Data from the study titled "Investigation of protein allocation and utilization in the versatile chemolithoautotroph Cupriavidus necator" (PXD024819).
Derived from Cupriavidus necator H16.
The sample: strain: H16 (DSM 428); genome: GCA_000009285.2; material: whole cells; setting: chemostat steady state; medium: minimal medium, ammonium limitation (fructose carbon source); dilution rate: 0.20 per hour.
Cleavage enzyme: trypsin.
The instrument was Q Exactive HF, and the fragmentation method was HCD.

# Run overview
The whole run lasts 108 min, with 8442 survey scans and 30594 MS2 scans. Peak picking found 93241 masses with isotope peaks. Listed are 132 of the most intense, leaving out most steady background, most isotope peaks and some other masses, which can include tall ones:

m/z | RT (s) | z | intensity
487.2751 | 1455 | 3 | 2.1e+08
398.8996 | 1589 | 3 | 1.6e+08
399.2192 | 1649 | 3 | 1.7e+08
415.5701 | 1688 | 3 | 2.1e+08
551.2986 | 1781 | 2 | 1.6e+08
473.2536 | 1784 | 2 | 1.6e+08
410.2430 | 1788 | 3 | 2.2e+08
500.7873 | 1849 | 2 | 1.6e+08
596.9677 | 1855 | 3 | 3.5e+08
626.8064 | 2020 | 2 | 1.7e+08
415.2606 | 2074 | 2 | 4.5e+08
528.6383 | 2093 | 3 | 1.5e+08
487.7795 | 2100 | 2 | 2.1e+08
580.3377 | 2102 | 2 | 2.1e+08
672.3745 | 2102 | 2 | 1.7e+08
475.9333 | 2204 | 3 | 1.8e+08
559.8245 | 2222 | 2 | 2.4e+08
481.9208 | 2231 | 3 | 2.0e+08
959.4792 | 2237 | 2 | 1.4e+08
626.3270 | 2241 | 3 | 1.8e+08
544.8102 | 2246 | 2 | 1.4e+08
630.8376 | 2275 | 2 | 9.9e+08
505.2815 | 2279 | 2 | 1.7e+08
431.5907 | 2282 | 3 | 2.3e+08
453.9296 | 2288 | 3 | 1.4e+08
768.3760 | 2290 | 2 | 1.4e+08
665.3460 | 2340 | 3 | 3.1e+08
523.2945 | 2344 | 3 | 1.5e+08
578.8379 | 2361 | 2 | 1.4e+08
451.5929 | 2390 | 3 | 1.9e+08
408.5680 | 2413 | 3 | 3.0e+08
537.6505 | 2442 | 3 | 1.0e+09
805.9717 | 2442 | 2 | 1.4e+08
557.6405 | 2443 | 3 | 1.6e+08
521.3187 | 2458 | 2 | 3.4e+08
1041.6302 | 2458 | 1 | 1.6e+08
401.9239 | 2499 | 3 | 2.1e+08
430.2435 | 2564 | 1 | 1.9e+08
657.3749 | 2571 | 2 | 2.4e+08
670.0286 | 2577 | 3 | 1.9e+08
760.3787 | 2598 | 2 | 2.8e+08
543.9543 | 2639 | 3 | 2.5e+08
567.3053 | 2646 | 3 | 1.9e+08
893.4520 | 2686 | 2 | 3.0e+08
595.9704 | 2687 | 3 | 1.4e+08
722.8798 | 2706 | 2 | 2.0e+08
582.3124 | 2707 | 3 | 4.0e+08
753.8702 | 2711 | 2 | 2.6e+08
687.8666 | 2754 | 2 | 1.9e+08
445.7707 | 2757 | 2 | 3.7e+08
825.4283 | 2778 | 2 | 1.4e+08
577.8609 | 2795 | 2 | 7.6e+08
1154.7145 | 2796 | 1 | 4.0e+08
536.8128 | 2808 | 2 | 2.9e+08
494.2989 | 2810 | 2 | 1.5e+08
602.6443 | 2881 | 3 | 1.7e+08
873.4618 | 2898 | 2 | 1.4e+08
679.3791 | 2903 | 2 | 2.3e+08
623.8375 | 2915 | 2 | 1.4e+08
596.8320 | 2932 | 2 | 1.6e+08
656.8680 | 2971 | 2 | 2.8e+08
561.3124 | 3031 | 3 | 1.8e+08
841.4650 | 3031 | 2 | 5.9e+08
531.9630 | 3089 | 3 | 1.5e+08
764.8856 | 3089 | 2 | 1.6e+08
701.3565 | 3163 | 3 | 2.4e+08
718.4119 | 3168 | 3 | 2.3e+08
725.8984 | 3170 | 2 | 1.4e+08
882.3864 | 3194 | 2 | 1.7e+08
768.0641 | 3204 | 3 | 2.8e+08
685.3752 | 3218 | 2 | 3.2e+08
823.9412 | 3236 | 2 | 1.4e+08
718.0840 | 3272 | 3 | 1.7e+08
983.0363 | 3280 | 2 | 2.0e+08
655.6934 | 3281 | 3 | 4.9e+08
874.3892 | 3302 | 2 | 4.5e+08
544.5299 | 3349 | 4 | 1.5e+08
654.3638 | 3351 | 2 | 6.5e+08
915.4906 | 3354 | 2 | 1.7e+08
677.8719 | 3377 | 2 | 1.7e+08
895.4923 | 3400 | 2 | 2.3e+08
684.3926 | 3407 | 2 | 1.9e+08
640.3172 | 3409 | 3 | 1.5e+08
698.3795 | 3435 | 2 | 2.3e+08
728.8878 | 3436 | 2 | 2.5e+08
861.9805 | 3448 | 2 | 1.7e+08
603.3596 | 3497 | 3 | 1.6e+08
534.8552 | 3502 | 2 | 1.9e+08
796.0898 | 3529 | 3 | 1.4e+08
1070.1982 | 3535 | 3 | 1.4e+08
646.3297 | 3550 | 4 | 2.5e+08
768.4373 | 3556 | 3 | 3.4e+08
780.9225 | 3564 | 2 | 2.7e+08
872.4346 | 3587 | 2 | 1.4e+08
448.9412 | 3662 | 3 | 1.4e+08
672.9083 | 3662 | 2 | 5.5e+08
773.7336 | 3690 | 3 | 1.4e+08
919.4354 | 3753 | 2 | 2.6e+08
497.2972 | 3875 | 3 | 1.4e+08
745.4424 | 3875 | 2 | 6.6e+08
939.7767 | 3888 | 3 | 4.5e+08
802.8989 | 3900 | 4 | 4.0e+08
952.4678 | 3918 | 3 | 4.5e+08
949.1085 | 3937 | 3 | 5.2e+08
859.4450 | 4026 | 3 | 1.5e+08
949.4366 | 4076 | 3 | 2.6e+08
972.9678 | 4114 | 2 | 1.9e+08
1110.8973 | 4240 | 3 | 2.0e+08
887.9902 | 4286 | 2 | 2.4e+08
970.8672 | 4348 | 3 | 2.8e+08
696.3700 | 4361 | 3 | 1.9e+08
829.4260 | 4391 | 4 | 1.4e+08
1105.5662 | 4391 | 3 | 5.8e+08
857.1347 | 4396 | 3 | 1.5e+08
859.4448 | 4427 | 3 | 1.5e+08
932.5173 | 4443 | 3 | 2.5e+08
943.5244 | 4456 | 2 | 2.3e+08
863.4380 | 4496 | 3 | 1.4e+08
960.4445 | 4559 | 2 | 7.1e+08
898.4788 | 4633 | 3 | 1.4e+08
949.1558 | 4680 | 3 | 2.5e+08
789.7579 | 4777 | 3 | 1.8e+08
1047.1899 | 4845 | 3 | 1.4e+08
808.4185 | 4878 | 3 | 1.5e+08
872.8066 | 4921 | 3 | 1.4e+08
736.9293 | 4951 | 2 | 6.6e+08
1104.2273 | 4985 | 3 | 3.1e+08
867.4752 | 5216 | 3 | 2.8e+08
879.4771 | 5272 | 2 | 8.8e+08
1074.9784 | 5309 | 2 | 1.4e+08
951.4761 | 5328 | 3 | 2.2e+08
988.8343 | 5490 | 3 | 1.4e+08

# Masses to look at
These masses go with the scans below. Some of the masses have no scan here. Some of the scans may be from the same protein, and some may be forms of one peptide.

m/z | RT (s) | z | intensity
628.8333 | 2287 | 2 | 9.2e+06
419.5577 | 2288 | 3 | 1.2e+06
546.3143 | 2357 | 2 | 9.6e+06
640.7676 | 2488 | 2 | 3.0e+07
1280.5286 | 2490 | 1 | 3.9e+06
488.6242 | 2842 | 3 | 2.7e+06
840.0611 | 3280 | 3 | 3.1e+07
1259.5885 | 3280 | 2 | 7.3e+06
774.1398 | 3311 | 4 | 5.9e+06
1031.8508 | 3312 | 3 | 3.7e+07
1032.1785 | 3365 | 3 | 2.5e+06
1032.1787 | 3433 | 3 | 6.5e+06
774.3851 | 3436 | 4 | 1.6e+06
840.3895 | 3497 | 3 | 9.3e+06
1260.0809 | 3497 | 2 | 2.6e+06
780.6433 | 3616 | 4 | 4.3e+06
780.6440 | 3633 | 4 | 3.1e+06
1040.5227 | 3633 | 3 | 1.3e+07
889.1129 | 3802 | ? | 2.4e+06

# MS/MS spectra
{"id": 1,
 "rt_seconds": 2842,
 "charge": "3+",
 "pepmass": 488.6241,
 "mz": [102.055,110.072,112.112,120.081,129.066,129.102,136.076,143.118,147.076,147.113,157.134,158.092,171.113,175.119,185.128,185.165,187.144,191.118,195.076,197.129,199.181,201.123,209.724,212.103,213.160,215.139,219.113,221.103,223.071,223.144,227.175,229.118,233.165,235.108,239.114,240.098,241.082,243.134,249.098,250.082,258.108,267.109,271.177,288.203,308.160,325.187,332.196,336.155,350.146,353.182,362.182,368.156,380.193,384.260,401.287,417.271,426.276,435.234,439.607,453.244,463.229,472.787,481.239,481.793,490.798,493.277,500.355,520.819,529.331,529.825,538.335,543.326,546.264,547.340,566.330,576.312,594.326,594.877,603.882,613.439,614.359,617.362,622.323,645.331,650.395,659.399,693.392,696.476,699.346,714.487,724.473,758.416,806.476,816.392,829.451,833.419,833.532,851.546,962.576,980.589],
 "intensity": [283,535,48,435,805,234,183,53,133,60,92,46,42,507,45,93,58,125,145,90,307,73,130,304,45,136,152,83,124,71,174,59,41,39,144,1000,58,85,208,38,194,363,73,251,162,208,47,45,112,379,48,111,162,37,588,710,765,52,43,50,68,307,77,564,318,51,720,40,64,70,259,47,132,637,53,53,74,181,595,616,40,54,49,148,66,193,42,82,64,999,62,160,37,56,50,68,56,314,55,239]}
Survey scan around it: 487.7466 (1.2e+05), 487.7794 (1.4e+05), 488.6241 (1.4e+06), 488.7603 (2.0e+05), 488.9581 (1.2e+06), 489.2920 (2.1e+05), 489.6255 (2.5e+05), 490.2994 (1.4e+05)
Assignments:
102.055: a1
110.072: imm(H)
158.092: y1-NH3
175.119: y1
185.165: LV-CO internal
187.144: TL-CO internal
197.129: TL-H2O internal
199.181: LL-CO internal
213.160: LV internal
215.139: TL internal
221.103: HT-H2O internal
227.175: LL internal
239.114: HT internal
240.098: b2-H2O
241.082: b2-NH3
243.134: LE internal
249.098: EH-H2O internal
258.108: b2
267.109: EH internal
271.177: y2-NH3
288.203: y2
350.146: EHT-H2O internal
353.182: b3-H2O
362.182: LEH-H2O internal
368.156: EHT internal
380.193: LEH internal
384.260: y3-NH3
401.287: y3
417.271: y7-H2O^2+
426.276: y7^2+
481.239: LEHT internal
481.793: y8-H2O^2+
490.798: y8^2+
493.277: LLEH internal
500.355: y4
538.335: y9-H2O^2+
547.340: y9^2+
594.877: y10-H2O^2+
603.882: y10^2+
613.439: y5
659.399: y11-NH3^2+
696.476: y6-H2O
714.487: y6
833.419: b7-H2O
833.532: y7-H2O
851.546: y7
962.576: y8-H2O
980.589: y8
Possible sequences:
* EQLLEHTLVLIR (confidence 0.99)
Source protein: Transcriptional regulator (H16_B1159, Q0K224)

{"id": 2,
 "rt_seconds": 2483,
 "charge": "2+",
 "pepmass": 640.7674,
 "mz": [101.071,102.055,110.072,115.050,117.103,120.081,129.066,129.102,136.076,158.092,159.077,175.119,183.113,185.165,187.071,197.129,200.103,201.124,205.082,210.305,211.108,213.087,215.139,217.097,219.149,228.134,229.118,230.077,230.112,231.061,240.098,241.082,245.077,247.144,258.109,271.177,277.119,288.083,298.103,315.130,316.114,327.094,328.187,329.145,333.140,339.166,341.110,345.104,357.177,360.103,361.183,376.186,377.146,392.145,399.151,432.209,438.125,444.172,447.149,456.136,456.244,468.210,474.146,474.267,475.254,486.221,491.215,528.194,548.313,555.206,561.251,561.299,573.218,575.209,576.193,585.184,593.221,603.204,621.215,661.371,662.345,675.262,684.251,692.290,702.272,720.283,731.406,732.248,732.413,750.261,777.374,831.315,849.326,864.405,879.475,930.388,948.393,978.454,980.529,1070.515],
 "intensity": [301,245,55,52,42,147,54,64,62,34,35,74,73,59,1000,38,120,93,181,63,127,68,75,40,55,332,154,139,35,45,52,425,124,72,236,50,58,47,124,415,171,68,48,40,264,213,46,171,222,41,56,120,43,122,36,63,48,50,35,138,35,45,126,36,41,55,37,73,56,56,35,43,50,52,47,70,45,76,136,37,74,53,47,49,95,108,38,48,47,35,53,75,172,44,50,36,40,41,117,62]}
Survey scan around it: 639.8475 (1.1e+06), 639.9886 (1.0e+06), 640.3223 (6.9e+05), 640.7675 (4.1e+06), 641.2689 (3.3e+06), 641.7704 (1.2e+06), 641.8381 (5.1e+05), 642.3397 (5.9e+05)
Assignments:
101.071: imm(Q)
102.055: imm(E)
115.050: b2
120.081: imm(F)
187.071: y2-H2O
205.082: y2
230.077: b3
288.083: GDD internal
315.130: y3-H2O
316.114: y3-NH3
327.094: b4-H2O
328.187: VEV internal
333.140: y3
339.166: EVQ-H2O internal
345.104: b4
357.177: EVQ internal
360.103: DDE internal
376.186: EFV internal
392.145: DEF internal
432.209: y4
456.136: b5-H2O
456.244: VEVQ internal
474.146: b5
475.254: FVEV internal
486.221: EVQE internal
491.215: DEFV internal
561.251: y5
593.221: a6
603.204: b6-H2O
621.215: b6
692.290: a7
702.272: b7-H2O
720.283: b7
831.315: b8-H2O
849.326: b8
930.388: b9-H2O
948.393: b9
Possible sequences:
* GGDDEFVEVQEG (confidence 0.99)
Source protein: Small ribosomal subunit protein uS2 (rpsB, Q0KA16)

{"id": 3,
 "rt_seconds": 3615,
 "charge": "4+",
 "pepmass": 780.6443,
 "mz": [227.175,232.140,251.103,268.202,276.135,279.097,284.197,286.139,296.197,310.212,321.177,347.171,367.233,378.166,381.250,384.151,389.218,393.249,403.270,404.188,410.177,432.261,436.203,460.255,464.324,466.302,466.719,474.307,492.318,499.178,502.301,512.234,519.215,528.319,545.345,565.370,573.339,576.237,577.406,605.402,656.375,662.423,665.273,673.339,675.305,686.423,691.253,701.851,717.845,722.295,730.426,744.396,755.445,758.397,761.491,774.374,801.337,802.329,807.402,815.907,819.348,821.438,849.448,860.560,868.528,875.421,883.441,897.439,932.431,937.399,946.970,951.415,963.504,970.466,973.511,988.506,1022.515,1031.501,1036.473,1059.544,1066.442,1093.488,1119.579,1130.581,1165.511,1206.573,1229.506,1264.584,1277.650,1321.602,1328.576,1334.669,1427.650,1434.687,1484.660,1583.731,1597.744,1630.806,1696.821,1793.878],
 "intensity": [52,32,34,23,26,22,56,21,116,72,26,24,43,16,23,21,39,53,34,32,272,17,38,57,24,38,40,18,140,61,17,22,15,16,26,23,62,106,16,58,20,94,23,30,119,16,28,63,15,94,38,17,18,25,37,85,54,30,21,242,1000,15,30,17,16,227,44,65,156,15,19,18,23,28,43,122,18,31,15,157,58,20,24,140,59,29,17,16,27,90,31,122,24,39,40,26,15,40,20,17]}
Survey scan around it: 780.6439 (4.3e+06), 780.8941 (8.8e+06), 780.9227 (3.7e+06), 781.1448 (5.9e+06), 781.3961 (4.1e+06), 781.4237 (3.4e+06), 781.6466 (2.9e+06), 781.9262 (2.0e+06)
Assignments:
251.103: DY-CO internal
268.202: a3
279.097: DY internal
286.139: GID internal
296.197: b3
310.212: PVI internal
321.177: y3
367.233: PVIG internal
378.166: DYV internal
384.151: PGND internal
393.249: b4
410.177: y8^2+
436.203: y4
464.324: a5
466.302: PVIGV internal
466.719: y9^2+
474.307: b5-H2O
492.318: b5
499.178: PGNDD internal
512.234: PEGID internal
565.370: PVIGVV internal
577.406: a6
605.402: b6
662.423: b7
665.273: y6
722.295: y7
761.491: b8
801.337: y8-H2O
802.329: y8-NH3
819.348: y8
849.448: b17^2+
860.560: b9
932.431: y9
963.504: b19^2+
1031.501: y10
Possible sequences:
* [Delta:H(2)C(2)]-LGVPVIGVVDTNHSPEGIDYVIPGNDDSSK (confidence 0.85)
* anything else (confidence 0.15)
Source protein: Small ribosomal subunit protein uS2 (rpsB, Q0KA16)

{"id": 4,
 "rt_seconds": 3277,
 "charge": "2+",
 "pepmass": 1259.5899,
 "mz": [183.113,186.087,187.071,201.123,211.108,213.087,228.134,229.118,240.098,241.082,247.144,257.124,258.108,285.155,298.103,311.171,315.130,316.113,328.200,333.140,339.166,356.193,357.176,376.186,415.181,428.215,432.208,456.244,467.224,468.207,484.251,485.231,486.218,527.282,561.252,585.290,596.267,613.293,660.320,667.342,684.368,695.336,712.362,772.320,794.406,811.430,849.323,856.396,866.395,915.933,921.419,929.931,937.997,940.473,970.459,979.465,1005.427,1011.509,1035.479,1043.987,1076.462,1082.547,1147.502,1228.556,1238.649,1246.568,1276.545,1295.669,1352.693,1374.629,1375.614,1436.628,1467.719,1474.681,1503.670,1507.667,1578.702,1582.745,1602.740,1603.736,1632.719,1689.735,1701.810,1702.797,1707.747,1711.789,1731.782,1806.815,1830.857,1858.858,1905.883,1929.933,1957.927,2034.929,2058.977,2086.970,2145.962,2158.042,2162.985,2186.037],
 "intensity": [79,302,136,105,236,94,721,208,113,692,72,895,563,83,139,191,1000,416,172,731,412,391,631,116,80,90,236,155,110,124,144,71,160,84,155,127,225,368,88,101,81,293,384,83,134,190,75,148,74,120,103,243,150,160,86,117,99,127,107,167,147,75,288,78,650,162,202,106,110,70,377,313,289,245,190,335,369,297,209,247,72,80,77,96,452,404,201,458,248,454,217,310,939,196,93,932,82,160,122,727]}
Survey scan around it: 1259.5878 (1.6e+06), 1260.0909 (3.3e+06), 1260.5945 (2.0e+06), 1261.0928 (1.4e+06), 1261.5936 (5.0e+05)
Relative to scan 2, this peptide measures about 1237.64 Da heavier. Recurring here: that scan's y3, y4 and y5. Shifted by that mass: scan 2's b2 to 1352.693 (b14 here), b3 to 1467.719 (b15 here), b4 to 1582.745 (b16 here), b5 to 1711.789 (b17 here), b6 to 1858.858 (b18 here).
Assignments:
186.087: b2
187.071: y2-H2O
201.123: EV-CO internal
211.108: EV-H2O internal
228.134: VQ internal
229.118: EV internal
240.098: b3-NH3
247.144: FV internal
257.124: b3
258.108: QE internal
285.155: NAV internal
315.130: y3-H2O
316.113: y3-NH3
328.200: a4
333.140: y3
339.166: b4-NH3
356.193: b4
357.176: VQE internal
376.186: EFV internal
415.181: y4-NH3
428.215: AVQE internal
432.208: y4
456.244: VQEV internal
467.224: b5-NH3
484.251: b5
486.218: EVQE internal
561.252: y5
596.267: b6-NH3
613.293: b6
660.320: y6
684.368: a7
695.336: b7-NH3
712.362: b7
794.406: b8-NH3
811.430: b8
856.396: b17^2+
921.419: b18-NH3^2+
929.931: b18^2+
940.473: b9
970.459: b19-H2O^2+
979.465: b19^2+
1011.509: b10
1035.479: b20-NH3^2+
1043.987: b20^2+
1082.547: b11
1238.649: b12
1295.669: b13
1352.693: b14
1436.628: y13
1467.719: b15
1507.667: y14
1578.702: y15
1582.745: b16
1689.735: y16-H2O
1707.747: y16
1711.789: b17
1806.815: y17
1830.857: a18
1858.858: b18
1905.883: y18
1929.933: a19
1957.927: b19
2034.929: y19
2058.977: a20
2086.970: b20
2145.962: y20-NH3
2158.042: a21
2162.985: y20
2186.037: b21
Possible sequences:
* ANAVQEVVEAARGGDDEFVEVQEG (confidence 0.99)
Source protein: Small ribosomal subunit protein uS2 (rpsB, Q0KA16)

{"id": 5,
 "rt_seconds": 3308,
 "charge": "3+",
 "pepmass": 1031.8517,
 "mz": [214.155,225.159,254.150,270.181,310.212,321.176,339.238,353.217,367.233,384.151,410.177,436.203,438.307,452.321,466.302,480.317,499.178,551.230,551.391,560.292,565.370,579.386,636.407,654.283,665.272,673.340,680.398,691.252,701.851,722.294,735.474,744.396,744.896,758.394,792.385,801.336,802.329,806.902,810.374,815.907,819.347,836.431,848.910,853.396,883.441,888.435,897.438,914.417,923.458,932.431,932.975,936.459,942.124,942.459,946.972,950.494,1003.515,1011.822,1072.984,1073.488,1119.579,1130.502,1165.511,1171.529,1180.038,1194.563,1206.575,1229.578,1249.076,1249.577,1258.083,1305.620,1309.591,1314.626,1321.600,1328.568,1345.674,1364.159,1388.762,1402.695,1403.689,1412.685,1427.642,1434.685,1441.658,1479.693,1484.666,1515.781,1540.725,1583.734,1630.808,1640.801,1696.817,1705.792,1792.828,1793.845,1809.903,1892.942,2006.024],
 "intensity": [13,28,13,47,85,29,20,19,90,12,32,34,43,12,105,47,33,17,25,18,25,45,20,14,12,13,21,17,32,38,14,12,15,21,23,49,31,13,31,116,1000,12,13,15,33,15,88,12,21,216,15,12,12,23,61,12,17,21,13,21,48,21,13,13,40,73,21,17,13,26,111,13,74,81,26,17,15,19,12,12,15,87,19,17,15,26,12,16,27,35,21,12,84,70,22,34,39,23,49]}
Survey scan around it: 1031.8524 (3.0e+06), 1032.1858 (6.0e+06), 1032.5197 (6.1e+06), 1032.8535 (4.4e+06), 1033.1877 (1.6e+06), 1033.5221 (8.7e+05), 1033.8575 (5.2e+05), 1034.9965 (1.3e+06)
Relative to scan 3, this peptide measures about 26.01 Da lighter. The peaks in common include scan 3's y3, y4, y6, y7, y8, y8^2+ and y9. Shifted by that mass: scan 3's b3 to 270.181, b4 to 367.233, b5 to 466.302, b6 to 579.386, b7 to 636.407.
Assignments:
254.150: GVP internal
270.181: b3
310.212: PVI internal
321.176: y3
339.238: a4
353.217: GVPV internal
367.233: b4
384.151: PGND internal
410.177: y8^2+
436.203: y4
438.307: a5
466.302: b5
499.178: PGNDD internal
551.230: y5
551.391: a6
565.370: PVIGVV internal
579.386: b6
636.407: b7
665.272: y6
722.294: y7
735.474: b8
801.336: y8-H2O
819.347: y8
836.431: b17^2+
853.396: y16^2+
914.417: y9-H2O
932.431: y9
942.124: y27^3+
942.459: y27^3+ isotope
950.494: b19^2+
1072.984: y20^2+
1073.488: y20^2+ isotope
1130.502: y21^2+
1171.529: y22-NH3^2+
1180.038: y22^2+
1194.563: y11
1229.578: y23^2+
1249.076: y24-H2O^2+
1249.577: y24-NH3^2+
1258.083: y24^2+
1305.620: y25-H2O^2+
1309.591: y12
1314.626: y25^2+
1364.159: y26^2+
1388.762: b14
1403.689: y27-H2O^2+
1412.685: y27^2+
1479.693: y14
1705.792: y16
1792.828: y17
1793.845: y17 isotope
Possible sequences:
* LGVPVIGVVDTNHSPEGIDYVIPGNDDSSK (confidence 0.99)
Source protein: Small ribosomal subunit protein uS2 (rpsB, Q0KA16)

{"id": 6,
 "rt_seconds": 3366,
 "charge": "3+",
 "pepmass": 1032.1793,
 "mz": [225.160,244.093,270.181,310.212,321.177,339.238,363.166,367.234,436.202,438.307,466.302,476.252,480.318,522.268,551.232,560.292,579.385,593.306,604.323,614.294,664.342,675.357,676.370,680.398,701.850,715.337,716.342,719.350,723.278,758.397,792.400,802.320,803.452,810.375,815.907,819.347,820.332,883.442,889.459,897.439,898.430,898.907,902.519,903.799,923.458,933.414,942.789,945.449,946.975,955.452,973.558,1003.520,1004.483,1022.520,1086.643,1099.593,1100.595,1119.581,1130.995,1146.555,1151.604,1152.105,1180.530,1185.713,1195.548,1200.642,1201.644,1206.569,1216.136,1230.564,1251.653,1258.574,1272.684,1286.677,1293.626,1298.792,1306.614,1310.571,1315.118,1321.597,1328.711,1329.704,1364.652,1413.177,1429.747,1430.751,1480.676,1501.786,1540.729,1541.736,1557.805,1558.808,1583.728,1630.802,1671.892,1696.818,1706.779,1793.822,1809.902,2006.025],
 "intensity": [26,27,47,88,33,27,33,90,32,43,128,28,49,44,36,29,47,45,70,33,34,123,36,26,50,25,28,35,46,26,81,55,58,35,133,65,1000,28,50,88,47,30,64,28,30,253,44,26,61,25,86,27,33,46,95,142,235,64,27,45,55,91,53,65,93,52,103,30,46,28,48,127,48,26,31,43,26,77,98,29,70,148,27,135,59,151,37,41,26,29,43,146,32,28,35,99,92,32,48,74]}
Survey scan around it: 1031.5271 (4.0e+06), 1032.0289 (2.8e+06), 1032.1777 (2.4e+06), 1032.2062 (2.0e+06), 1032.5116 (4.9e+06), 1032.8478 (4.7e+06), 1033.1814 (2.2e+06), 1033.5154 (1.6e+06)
Relative to scan 5, the neutral mass is about 0.98 Da heavier. The peaks in common include that scan's b3, b4, b5, b6, y3, y4 and y5. Shifted by that mass: scan 5's y7 to 723.278, y8 to 820.332, y9 to 933.414, y11 to 1195.548, y12 to 1310.571.
Assignments:
270.181: b3
310.212: PVI internal
321.177: y3
339.238: a4
367.234: b4
436.202: y4
438.307: a5
466.302: b5
551.232: y5
579.385: b6
723.278: y7
802.320: y8-H2O
820.332: y8
933.414: y9
1130.995: y21^2+
1180.530: y22^2+
1195.548: y11
1258.574: y24^2+
1306.614: y25-NH3^2+
1310.571: y12
1315.118: y25^2+
1364.652: y26^2+
1413.177: y27^2+
1480.676: y14
1706.779: y16
1793.822: y17
Possible sequences:
* LGVPVIGVVDTNHSPEGIDYVIPGN[Deamidated]DDSSK (confidence 0.95)
Source protein: Small ribosomal subunit protein uS2 (rpsB, Q0KA16)

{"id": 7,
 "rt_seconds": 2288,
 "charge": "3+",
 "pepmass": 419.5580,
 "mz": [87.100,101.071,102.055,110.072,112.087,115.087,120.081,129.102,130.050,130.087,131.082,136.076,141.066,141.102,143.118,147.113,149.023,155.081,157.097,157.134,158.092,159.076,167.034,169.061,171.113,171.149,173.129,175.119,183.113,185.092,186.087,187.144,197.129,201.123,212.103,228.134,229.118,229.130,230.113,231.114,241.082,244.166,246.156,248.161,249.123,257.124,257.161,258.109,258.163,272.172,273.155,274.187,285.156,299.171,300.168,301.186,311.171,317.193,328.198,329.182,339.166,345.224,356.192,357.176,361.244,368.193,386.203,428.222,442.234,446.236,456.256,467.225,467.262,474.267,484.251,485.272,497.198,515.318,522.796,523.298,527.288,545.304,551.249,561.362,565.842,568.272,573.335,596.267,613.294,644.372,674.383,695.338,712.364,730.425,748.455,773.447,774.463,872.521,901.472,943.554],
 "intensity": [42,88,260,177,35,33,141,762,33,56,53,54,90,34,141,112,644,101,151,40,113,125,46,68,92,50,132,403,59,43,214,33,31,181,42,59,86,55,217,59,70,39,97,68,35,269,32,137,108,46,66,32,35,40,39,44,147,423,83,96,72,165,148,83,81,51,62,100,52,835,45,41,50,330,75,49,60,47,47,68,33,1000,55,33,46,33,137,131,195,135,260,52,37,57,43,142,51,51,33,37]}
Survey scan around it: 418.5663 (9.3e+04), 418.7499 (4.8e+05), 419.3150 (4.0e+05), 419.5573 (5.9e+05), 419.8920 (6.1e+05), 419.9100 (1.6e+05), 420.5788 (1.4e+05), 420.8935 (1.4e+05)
Relative to scan 4, the neutral mass is about 1261.51 Da lighter. Shared peaks include that scan's b2, b3, b4, b5, b6 and b7. Shifted by that mass: scan 4's y13 to 175.119 (y1 here), y14 to 246.156 (y2 here), y15 to 317.193 (y3 here), y16 to 446.236 (y4 here), y17 to 545.304 (y5 here).
Assignments:
101.071: imm(Q)
102.055: imm(E)
112.087: imm(R-NH3)
158.092: a2
169.061: b2-NH3
175.119: y1
186.087: b2
229.130: a3
246.156: y2
257.124: b3
273.155: y5^2+
285.156: NAV internal
299.171: AVQ internal
300.168: y3-NH3
317.193: y3
328.198: a4
339.166: b4-NH3
356.192: b4
357.176: VQE internal
428.222: y4-H2O
442.234: y8-H2O^2+
446.236: y4
456.256: a5
467.225: b5-NH3
484.251: b5
527.288: y5-H2O
545.304: y5
596.267: b6-NH3
613.294: b6
644.372: y6
695.338: b7-NH3
712.364: b7
901.472: y8
Possible sequences:
* ANAVQEVVEAAR (confidence 0.99)
Source protein: Small ribosomal subunit protein uS2 (rpsB, Q0KA16)

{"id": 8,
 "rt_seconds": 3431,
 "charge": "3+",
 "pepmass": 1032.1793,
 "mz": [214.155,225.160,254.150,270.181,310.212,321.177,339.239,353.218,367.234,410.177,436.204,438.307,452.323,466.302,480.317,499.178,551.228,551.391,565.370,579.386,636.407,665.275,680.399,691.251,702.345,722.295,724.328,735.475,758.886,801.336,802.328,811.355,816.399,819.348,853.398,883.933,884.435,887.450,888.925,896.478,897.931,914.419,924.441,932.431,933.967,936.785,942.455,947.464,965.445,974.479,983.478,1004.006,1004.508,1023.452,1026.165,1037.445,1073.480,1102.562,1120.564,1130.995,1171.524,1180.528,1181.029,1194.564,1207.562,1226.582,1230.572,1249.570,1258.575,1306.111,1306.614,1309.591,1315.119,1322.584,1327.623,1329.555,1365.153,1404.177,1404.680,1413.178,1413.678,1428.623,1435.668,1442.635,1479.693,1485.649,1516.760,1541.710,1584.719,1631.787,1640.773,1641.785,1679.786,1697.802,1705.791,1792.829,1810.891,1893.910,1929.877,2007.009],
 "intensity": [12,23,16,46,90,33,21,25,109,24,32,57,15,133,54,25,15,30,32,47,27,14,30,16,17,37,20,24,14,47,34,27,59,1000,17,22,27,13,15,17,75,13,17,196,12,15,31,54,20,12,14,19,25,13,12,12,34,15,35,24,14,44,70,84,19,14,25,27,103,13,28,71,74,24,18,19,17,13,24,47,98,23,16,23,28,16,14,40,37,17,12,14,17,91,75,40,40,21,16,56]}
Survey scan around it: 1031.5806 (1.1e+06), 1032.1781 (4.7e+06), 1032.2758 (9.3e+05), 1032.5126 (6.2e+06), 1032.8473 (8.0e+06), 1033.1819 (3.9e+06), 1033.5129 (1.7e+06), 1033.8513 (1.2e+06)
The same precursor as scan 6. A modification may sit on another residue here, which would move the fragments between the two sites. The peaks in common include that scan's y3, y4, y5, y21^2+, y22^2+, y24^2+, y25^2+ and y27^2+.
Assignments:
254.150: GVP internal
270.181: b3
310.212: PVI internal
321.177: y3
339.239: a4
353.218: GVPV internal
367.234: b4
410.177: y8^2+
436.204: y4
438.307: a5
466.302: b5
499.178: PGNDD internal
551.228: y5
551.391: a6
565.370: PVIGVV internal
579.386: b6
636.407: b7
665.275: y6
722.295: y7
735.475: b8
801.336: y8-H2O
802.328: y8-NH3
819.348: y8
853.398: y16^2+
914.419: y9-H2O
932.431: y9
942.455: y27^3+
965.445: y18^2+
1026.165: prec-H2O^3+
1073.480: y20^2+
1130.995: y21^2+
1171.524: y22-H2O^2+
1180.528: y22^2+
1181.029: y22^2+ isotope
1194.564: y11
1249.570: y24-H2O^2+
1258.575: y24^2+
1306.111: y25-H2O^2+
1306.614: y25-NH3^2+
1309.591: y12
1315.119: y25^2+
1404.177: y27-H2O^2+
1404.680: y27-H2O^2+ isotope
1413.178: y27^2+
1413.678: y27^2+ isotope
1479.693: y14
1705.791: y16
1792.829: y17
1929.877: y18
Possible sequences:
* LGVPVIGVVDTN[Deamidated]HSPEGIDYVIPGNDDSSK (confidence 0.95)
Source protein: Small ribosomal subunit protein uS2 (rpsB, Q0KA16)

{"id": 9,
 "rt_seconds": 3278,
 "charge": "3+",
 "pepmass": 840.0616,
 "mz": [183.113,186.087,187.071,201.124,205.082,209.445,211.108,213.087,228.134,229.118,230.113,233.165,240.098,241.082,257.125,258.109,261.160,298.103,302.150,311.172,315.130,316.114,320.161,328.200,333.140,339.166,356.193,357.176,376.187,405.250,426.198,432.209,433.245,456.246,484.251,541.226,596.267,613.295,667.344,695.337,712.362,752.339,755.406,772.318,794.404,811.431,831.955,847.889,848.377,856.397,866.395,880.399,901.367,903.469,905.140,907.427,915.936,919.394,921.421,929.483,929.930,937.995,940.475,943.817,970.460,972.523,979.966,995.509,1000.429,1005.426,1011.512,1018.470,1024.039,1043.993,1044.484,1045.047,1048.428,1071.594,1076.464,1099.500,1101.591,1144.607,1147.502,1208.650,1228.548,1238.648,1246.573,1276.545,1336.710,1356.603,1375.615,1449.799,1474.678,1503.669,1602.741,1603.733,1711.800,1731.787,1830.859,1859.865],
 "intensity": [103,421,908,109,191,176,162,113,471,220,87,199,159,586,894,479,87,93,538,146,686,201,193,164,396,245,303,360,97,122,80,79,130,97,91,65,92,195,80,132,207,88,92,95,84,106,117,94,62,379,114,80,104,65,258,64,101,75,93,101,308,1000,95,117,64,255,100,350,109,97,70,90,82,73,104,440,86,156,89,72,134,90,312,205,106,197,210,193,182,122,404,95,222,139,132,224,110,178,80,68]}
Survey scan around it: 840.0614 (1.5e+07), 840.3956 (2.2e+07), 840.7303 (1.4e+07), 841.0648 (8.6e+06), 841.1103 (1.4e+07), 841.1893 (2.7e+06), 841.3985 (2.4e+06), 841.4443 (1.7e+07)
Same neutral mass as scan 4, in a different charge state and at about the same time. Shared peaks include scan 4's b10, b12, b17, b17^2+, b18^2+, b20^2+, y3 and y4.
Assignments:
186.087: b2
187.071: y2-H2O
205.082: y2
240.098: b3-NH3
257.125: b3
315.130: y3-H2O
316.114: y3-NH3
328.200: a4
333.140: y3
339.166: b4-NH3
356.193: b4
357.176: VQE internal
376.187: EFV internal
432.209: y4
456.246: VQEV internal
484.251: b5
596.267: b6-NH3
613.295: b6
695.337: b7-NH3
712.362: b7
794.404: b8-NH3
811.431: b8
847.889: b17-NH3^2+
856.397: b17^2+
921.421: b18-NH3^2+
929.930: b18^2+
940.475: b9
970.460: b19-H2O^2+
1011.512: b10
1043.993: b20^2+
1238.648: b12
1711.800: b17
Possible sequences:
* ANAVQEVVEAARGGDDEFVEVQEG (confidence 0.99)
Source protein: Small ribosomal subunit protein uS2 (rpsB, Q0KA16)

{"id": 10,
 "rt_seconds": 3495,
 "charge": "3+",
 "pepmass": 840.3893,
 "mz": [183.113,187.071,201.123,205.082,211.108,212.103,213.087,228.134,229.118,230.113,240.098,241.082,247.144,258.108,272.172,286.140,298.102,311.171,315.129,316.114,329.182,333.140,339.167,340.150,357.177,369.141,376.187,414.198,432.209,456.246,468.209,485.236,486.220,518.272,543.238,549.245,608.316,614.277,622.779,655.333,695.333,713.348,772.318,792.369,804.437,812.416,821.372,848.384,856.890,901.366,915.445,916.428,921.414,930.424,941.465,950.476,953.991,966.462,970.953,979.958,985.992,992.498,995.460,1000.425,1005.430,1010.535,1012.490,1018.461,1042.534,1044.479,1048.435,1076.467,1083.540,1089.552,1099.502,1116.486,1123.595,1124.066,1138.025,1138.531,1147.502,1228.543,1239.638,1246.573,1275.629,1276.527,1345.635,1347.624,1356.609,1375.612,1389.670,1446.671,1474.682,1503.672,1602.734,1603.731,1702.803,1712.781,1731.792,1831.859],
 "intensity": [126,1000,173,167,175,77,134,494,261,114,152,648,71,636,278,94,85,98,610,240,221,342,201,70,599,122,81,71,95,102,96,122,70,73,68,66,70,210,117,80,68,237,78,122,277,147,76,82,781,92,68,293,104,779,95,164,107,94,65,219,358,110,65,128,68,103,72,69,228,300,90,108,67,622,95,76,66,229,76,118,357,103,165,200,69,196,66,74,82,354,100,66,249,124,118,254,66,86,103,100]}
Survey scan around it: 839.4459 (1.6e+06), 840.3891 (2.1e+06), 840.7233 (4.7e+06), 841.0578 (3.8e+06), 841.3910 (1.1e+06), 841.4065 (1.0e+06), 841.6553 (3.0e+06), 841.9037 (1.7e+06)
Compared with scan 4, the neutral mass is about 0.98 Da heavier. The peaks in common include scan 4's y3 and y4. Moved by the same mass: scan 4's b2 to 187.071, b3 to 258.108, b4 to 357.177, b5 to 485.236, b6 to 614.277.
Assignments:
187.071: b2
201.123: EV-CO internal
205.082: y2
211.108: EV-H2O internal
228.134: VQ internal
229.118: EV internal
230.113: a3
240.098: b3-H2O
241.082: b3-NH3
247.144: FV internal
258.108: b3
286.140: N[Deamidated]AV internal
315.129: y3-H2O
316.114: y3-NH3
329.182: a4
333.140: y3
339.167: b4-H2O
340.150: b4-NH3
357.177: b4
376.187: EFV internal
414.198: y4-H2O
432.209: y4
456.246: VQEV internal
468.209: b5-NH3
485.236: b5
486.220: EVQE internal
543.238: y5-H2O
614.277: b6
695.333: b7-H2O
713.348: b7
792.369: b16^2+
812.416: b8
848.384: b17-NH3^2+
856.890: b17^2+
921.414: b18-H2O^2+
930.424: b18^2+
941.465: b9
970.953: b19-H2O^2+
979.958: b19^2+
995.460: b10-NH3
1012.490: b10
1044.479: b20^2+
1083.540: b11
1239.638: b12
1712.781: b17
Possible sequences:
* AN[Deamidated]AVQEVVEAARGGDDEFVEVQEG (confidence 0.90)
Source protein: Small ribosomal subunit protein uS2 (rpsB, Q0KA16)

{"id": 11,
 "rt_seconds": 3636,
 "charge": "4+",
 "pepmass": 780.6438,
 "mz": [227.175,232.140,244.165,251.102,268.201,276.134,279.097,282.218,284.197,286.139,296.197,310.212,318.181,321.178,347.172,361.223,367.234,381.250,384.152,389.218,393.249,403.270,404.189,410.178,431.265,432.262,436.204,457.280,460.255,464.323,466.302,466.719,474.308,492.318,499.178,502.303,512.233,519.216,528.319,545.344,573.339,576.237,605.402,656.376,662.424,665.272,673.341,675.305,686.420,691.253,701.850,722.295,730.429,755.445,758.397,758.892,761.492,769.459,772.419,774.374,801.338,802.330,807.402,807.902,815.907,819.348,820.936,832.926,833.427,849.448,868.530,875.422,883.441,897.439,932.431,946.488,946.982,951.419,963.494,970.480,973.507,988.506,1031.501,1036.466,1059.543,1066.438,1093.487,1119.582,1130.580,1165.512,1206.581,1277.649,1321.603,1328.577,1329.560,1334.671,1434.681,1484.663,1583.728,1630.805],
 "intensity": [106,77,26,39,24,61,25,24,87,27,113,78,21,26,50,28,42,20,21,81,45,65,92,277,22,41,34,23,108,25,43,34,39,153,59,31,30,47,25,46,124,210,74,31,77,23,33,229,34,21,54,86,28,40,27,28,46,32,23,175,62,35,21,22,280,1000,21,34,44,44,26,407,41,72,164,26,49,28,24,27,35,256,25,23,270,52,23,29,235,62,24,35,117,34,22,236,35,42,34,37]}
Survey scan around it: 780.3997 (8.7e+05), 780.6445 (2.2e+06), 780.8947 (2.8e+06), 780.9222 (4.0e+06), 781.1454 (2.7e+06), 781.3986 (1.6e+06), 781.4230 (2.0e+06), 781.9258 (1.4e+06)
The same precursor as scan 3 and at about the same time. Recurring here: that scan's y4, y6, y7, y8, y8^2+, y9, y9^2+ and y10.
Assignments:
268.201: a3
286.139: GID internal
296.197: b3
310.212: PVI internal
321.178: y3
367.234: PVIG internal
384.152: PGND internal
393.249: b4
410.178: y8^2+
436.204: y4
464.323: a5
466.302: PVIGV internal
466.719: y9^2+
474.308: b5-H2O
492.318: b5
499.178: PGNDD internal
512.233: PEGID internal
605.402: b6
662.424: b7
665.272: y6
722.295: y7
761.492: b8
801.338: y8-H2O
819.348: y8
820.936: b16^2+
849.448: b17^2+
932.431: y9
963.494: b19^2+
1031.501: y10
Possible sequences:
* [Delta:H(2)C(2)]-LGVPVIGVVDTNHSPEGIDYVIPGNDDSSK (confidence 0.85)
* anything else (confidence 0.15)
Source protein: Small ribosomal subunit protein uS2 (rpsB, Q0KA16)

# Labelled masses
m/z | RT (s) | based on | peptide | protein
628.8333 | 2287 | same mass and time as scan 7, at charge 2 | ANAVQEVVEAAR | rpsB
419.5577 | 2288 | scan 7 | ANAVQEVVEAAR | rpsB
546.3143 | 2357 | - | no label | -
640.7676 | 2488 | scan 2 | GGDDEFVEVQEG | rpsB
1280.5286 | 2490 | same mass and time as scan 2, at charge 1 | GGDDEFVEVQEG | rpsB
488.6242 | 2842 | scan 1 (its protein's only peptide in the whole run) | EQLLEHTLVLIR | Transcriptional regulator (Q0K224) (rests on one peptide)
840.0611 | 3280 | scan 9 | ANAVQEVVEAARGGDDEFVEVQEG | rpsB
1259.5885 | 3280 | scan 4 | ANAVQEVVEAARGGDDEFVEVQEG | rpsB
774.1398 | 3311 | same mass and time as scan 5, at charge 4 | LGVPVIGVVDTNHSPEGIDYVIPGNDDSSK | rpsB
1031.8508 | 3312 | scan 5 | LGVPVIGVVDTNHSPEGIDYVIPGNDDSSK | rpsB
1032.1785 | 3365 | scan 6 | LGVPVIGVVDTNHSPEGIDYVIPGN[Deamidated]DDSSK | rpsB
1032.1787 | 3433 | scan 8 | LGVPVIGVVDTN[Deamidated]HSPEGIDYVIPGNDDSSK | rpsB
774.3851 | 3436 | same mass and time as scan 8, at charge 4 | LGVPVIGVVDTN[Deamidated]HSPEGIDYVIPGNDDSSK | rpsB
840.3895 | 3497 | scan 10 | AN[Deamidated]AVQEVVEAARGGDDEFVEVQEG | rpsB
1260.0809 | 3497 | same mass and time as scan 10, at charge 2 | AN[Deamidated]AVQEVVEAARGGDDEFVEVQEG | rpsB
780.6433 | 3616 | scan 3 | [Delta:H(2)C(2)]-LGVPVIGVVDTNHSPEGIDYVIPGNDDSSK | rpsB
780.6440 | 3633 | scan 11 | [Delta:H(2)C(2)]-LGVPVIGVVDTNHSPEGIDYVIPGNDDSSK | rpsB
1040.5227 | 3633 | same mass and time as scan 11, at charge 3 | [Delta:H(2)C(2)]-LGVPVIGVVDTNHSPEGIDYVIPGNDDSSK | rpsB
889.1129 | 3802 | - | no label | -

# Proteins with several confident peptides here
- Scans 2, 3, 4, 5, 6, 7, 8, 9, 10 and 11: 4 peptides of Small ribosomal subunit protein uS2 (rpsB, Q0KA16). These scans cover residues 178-207 and 225-248 of its 248 residues.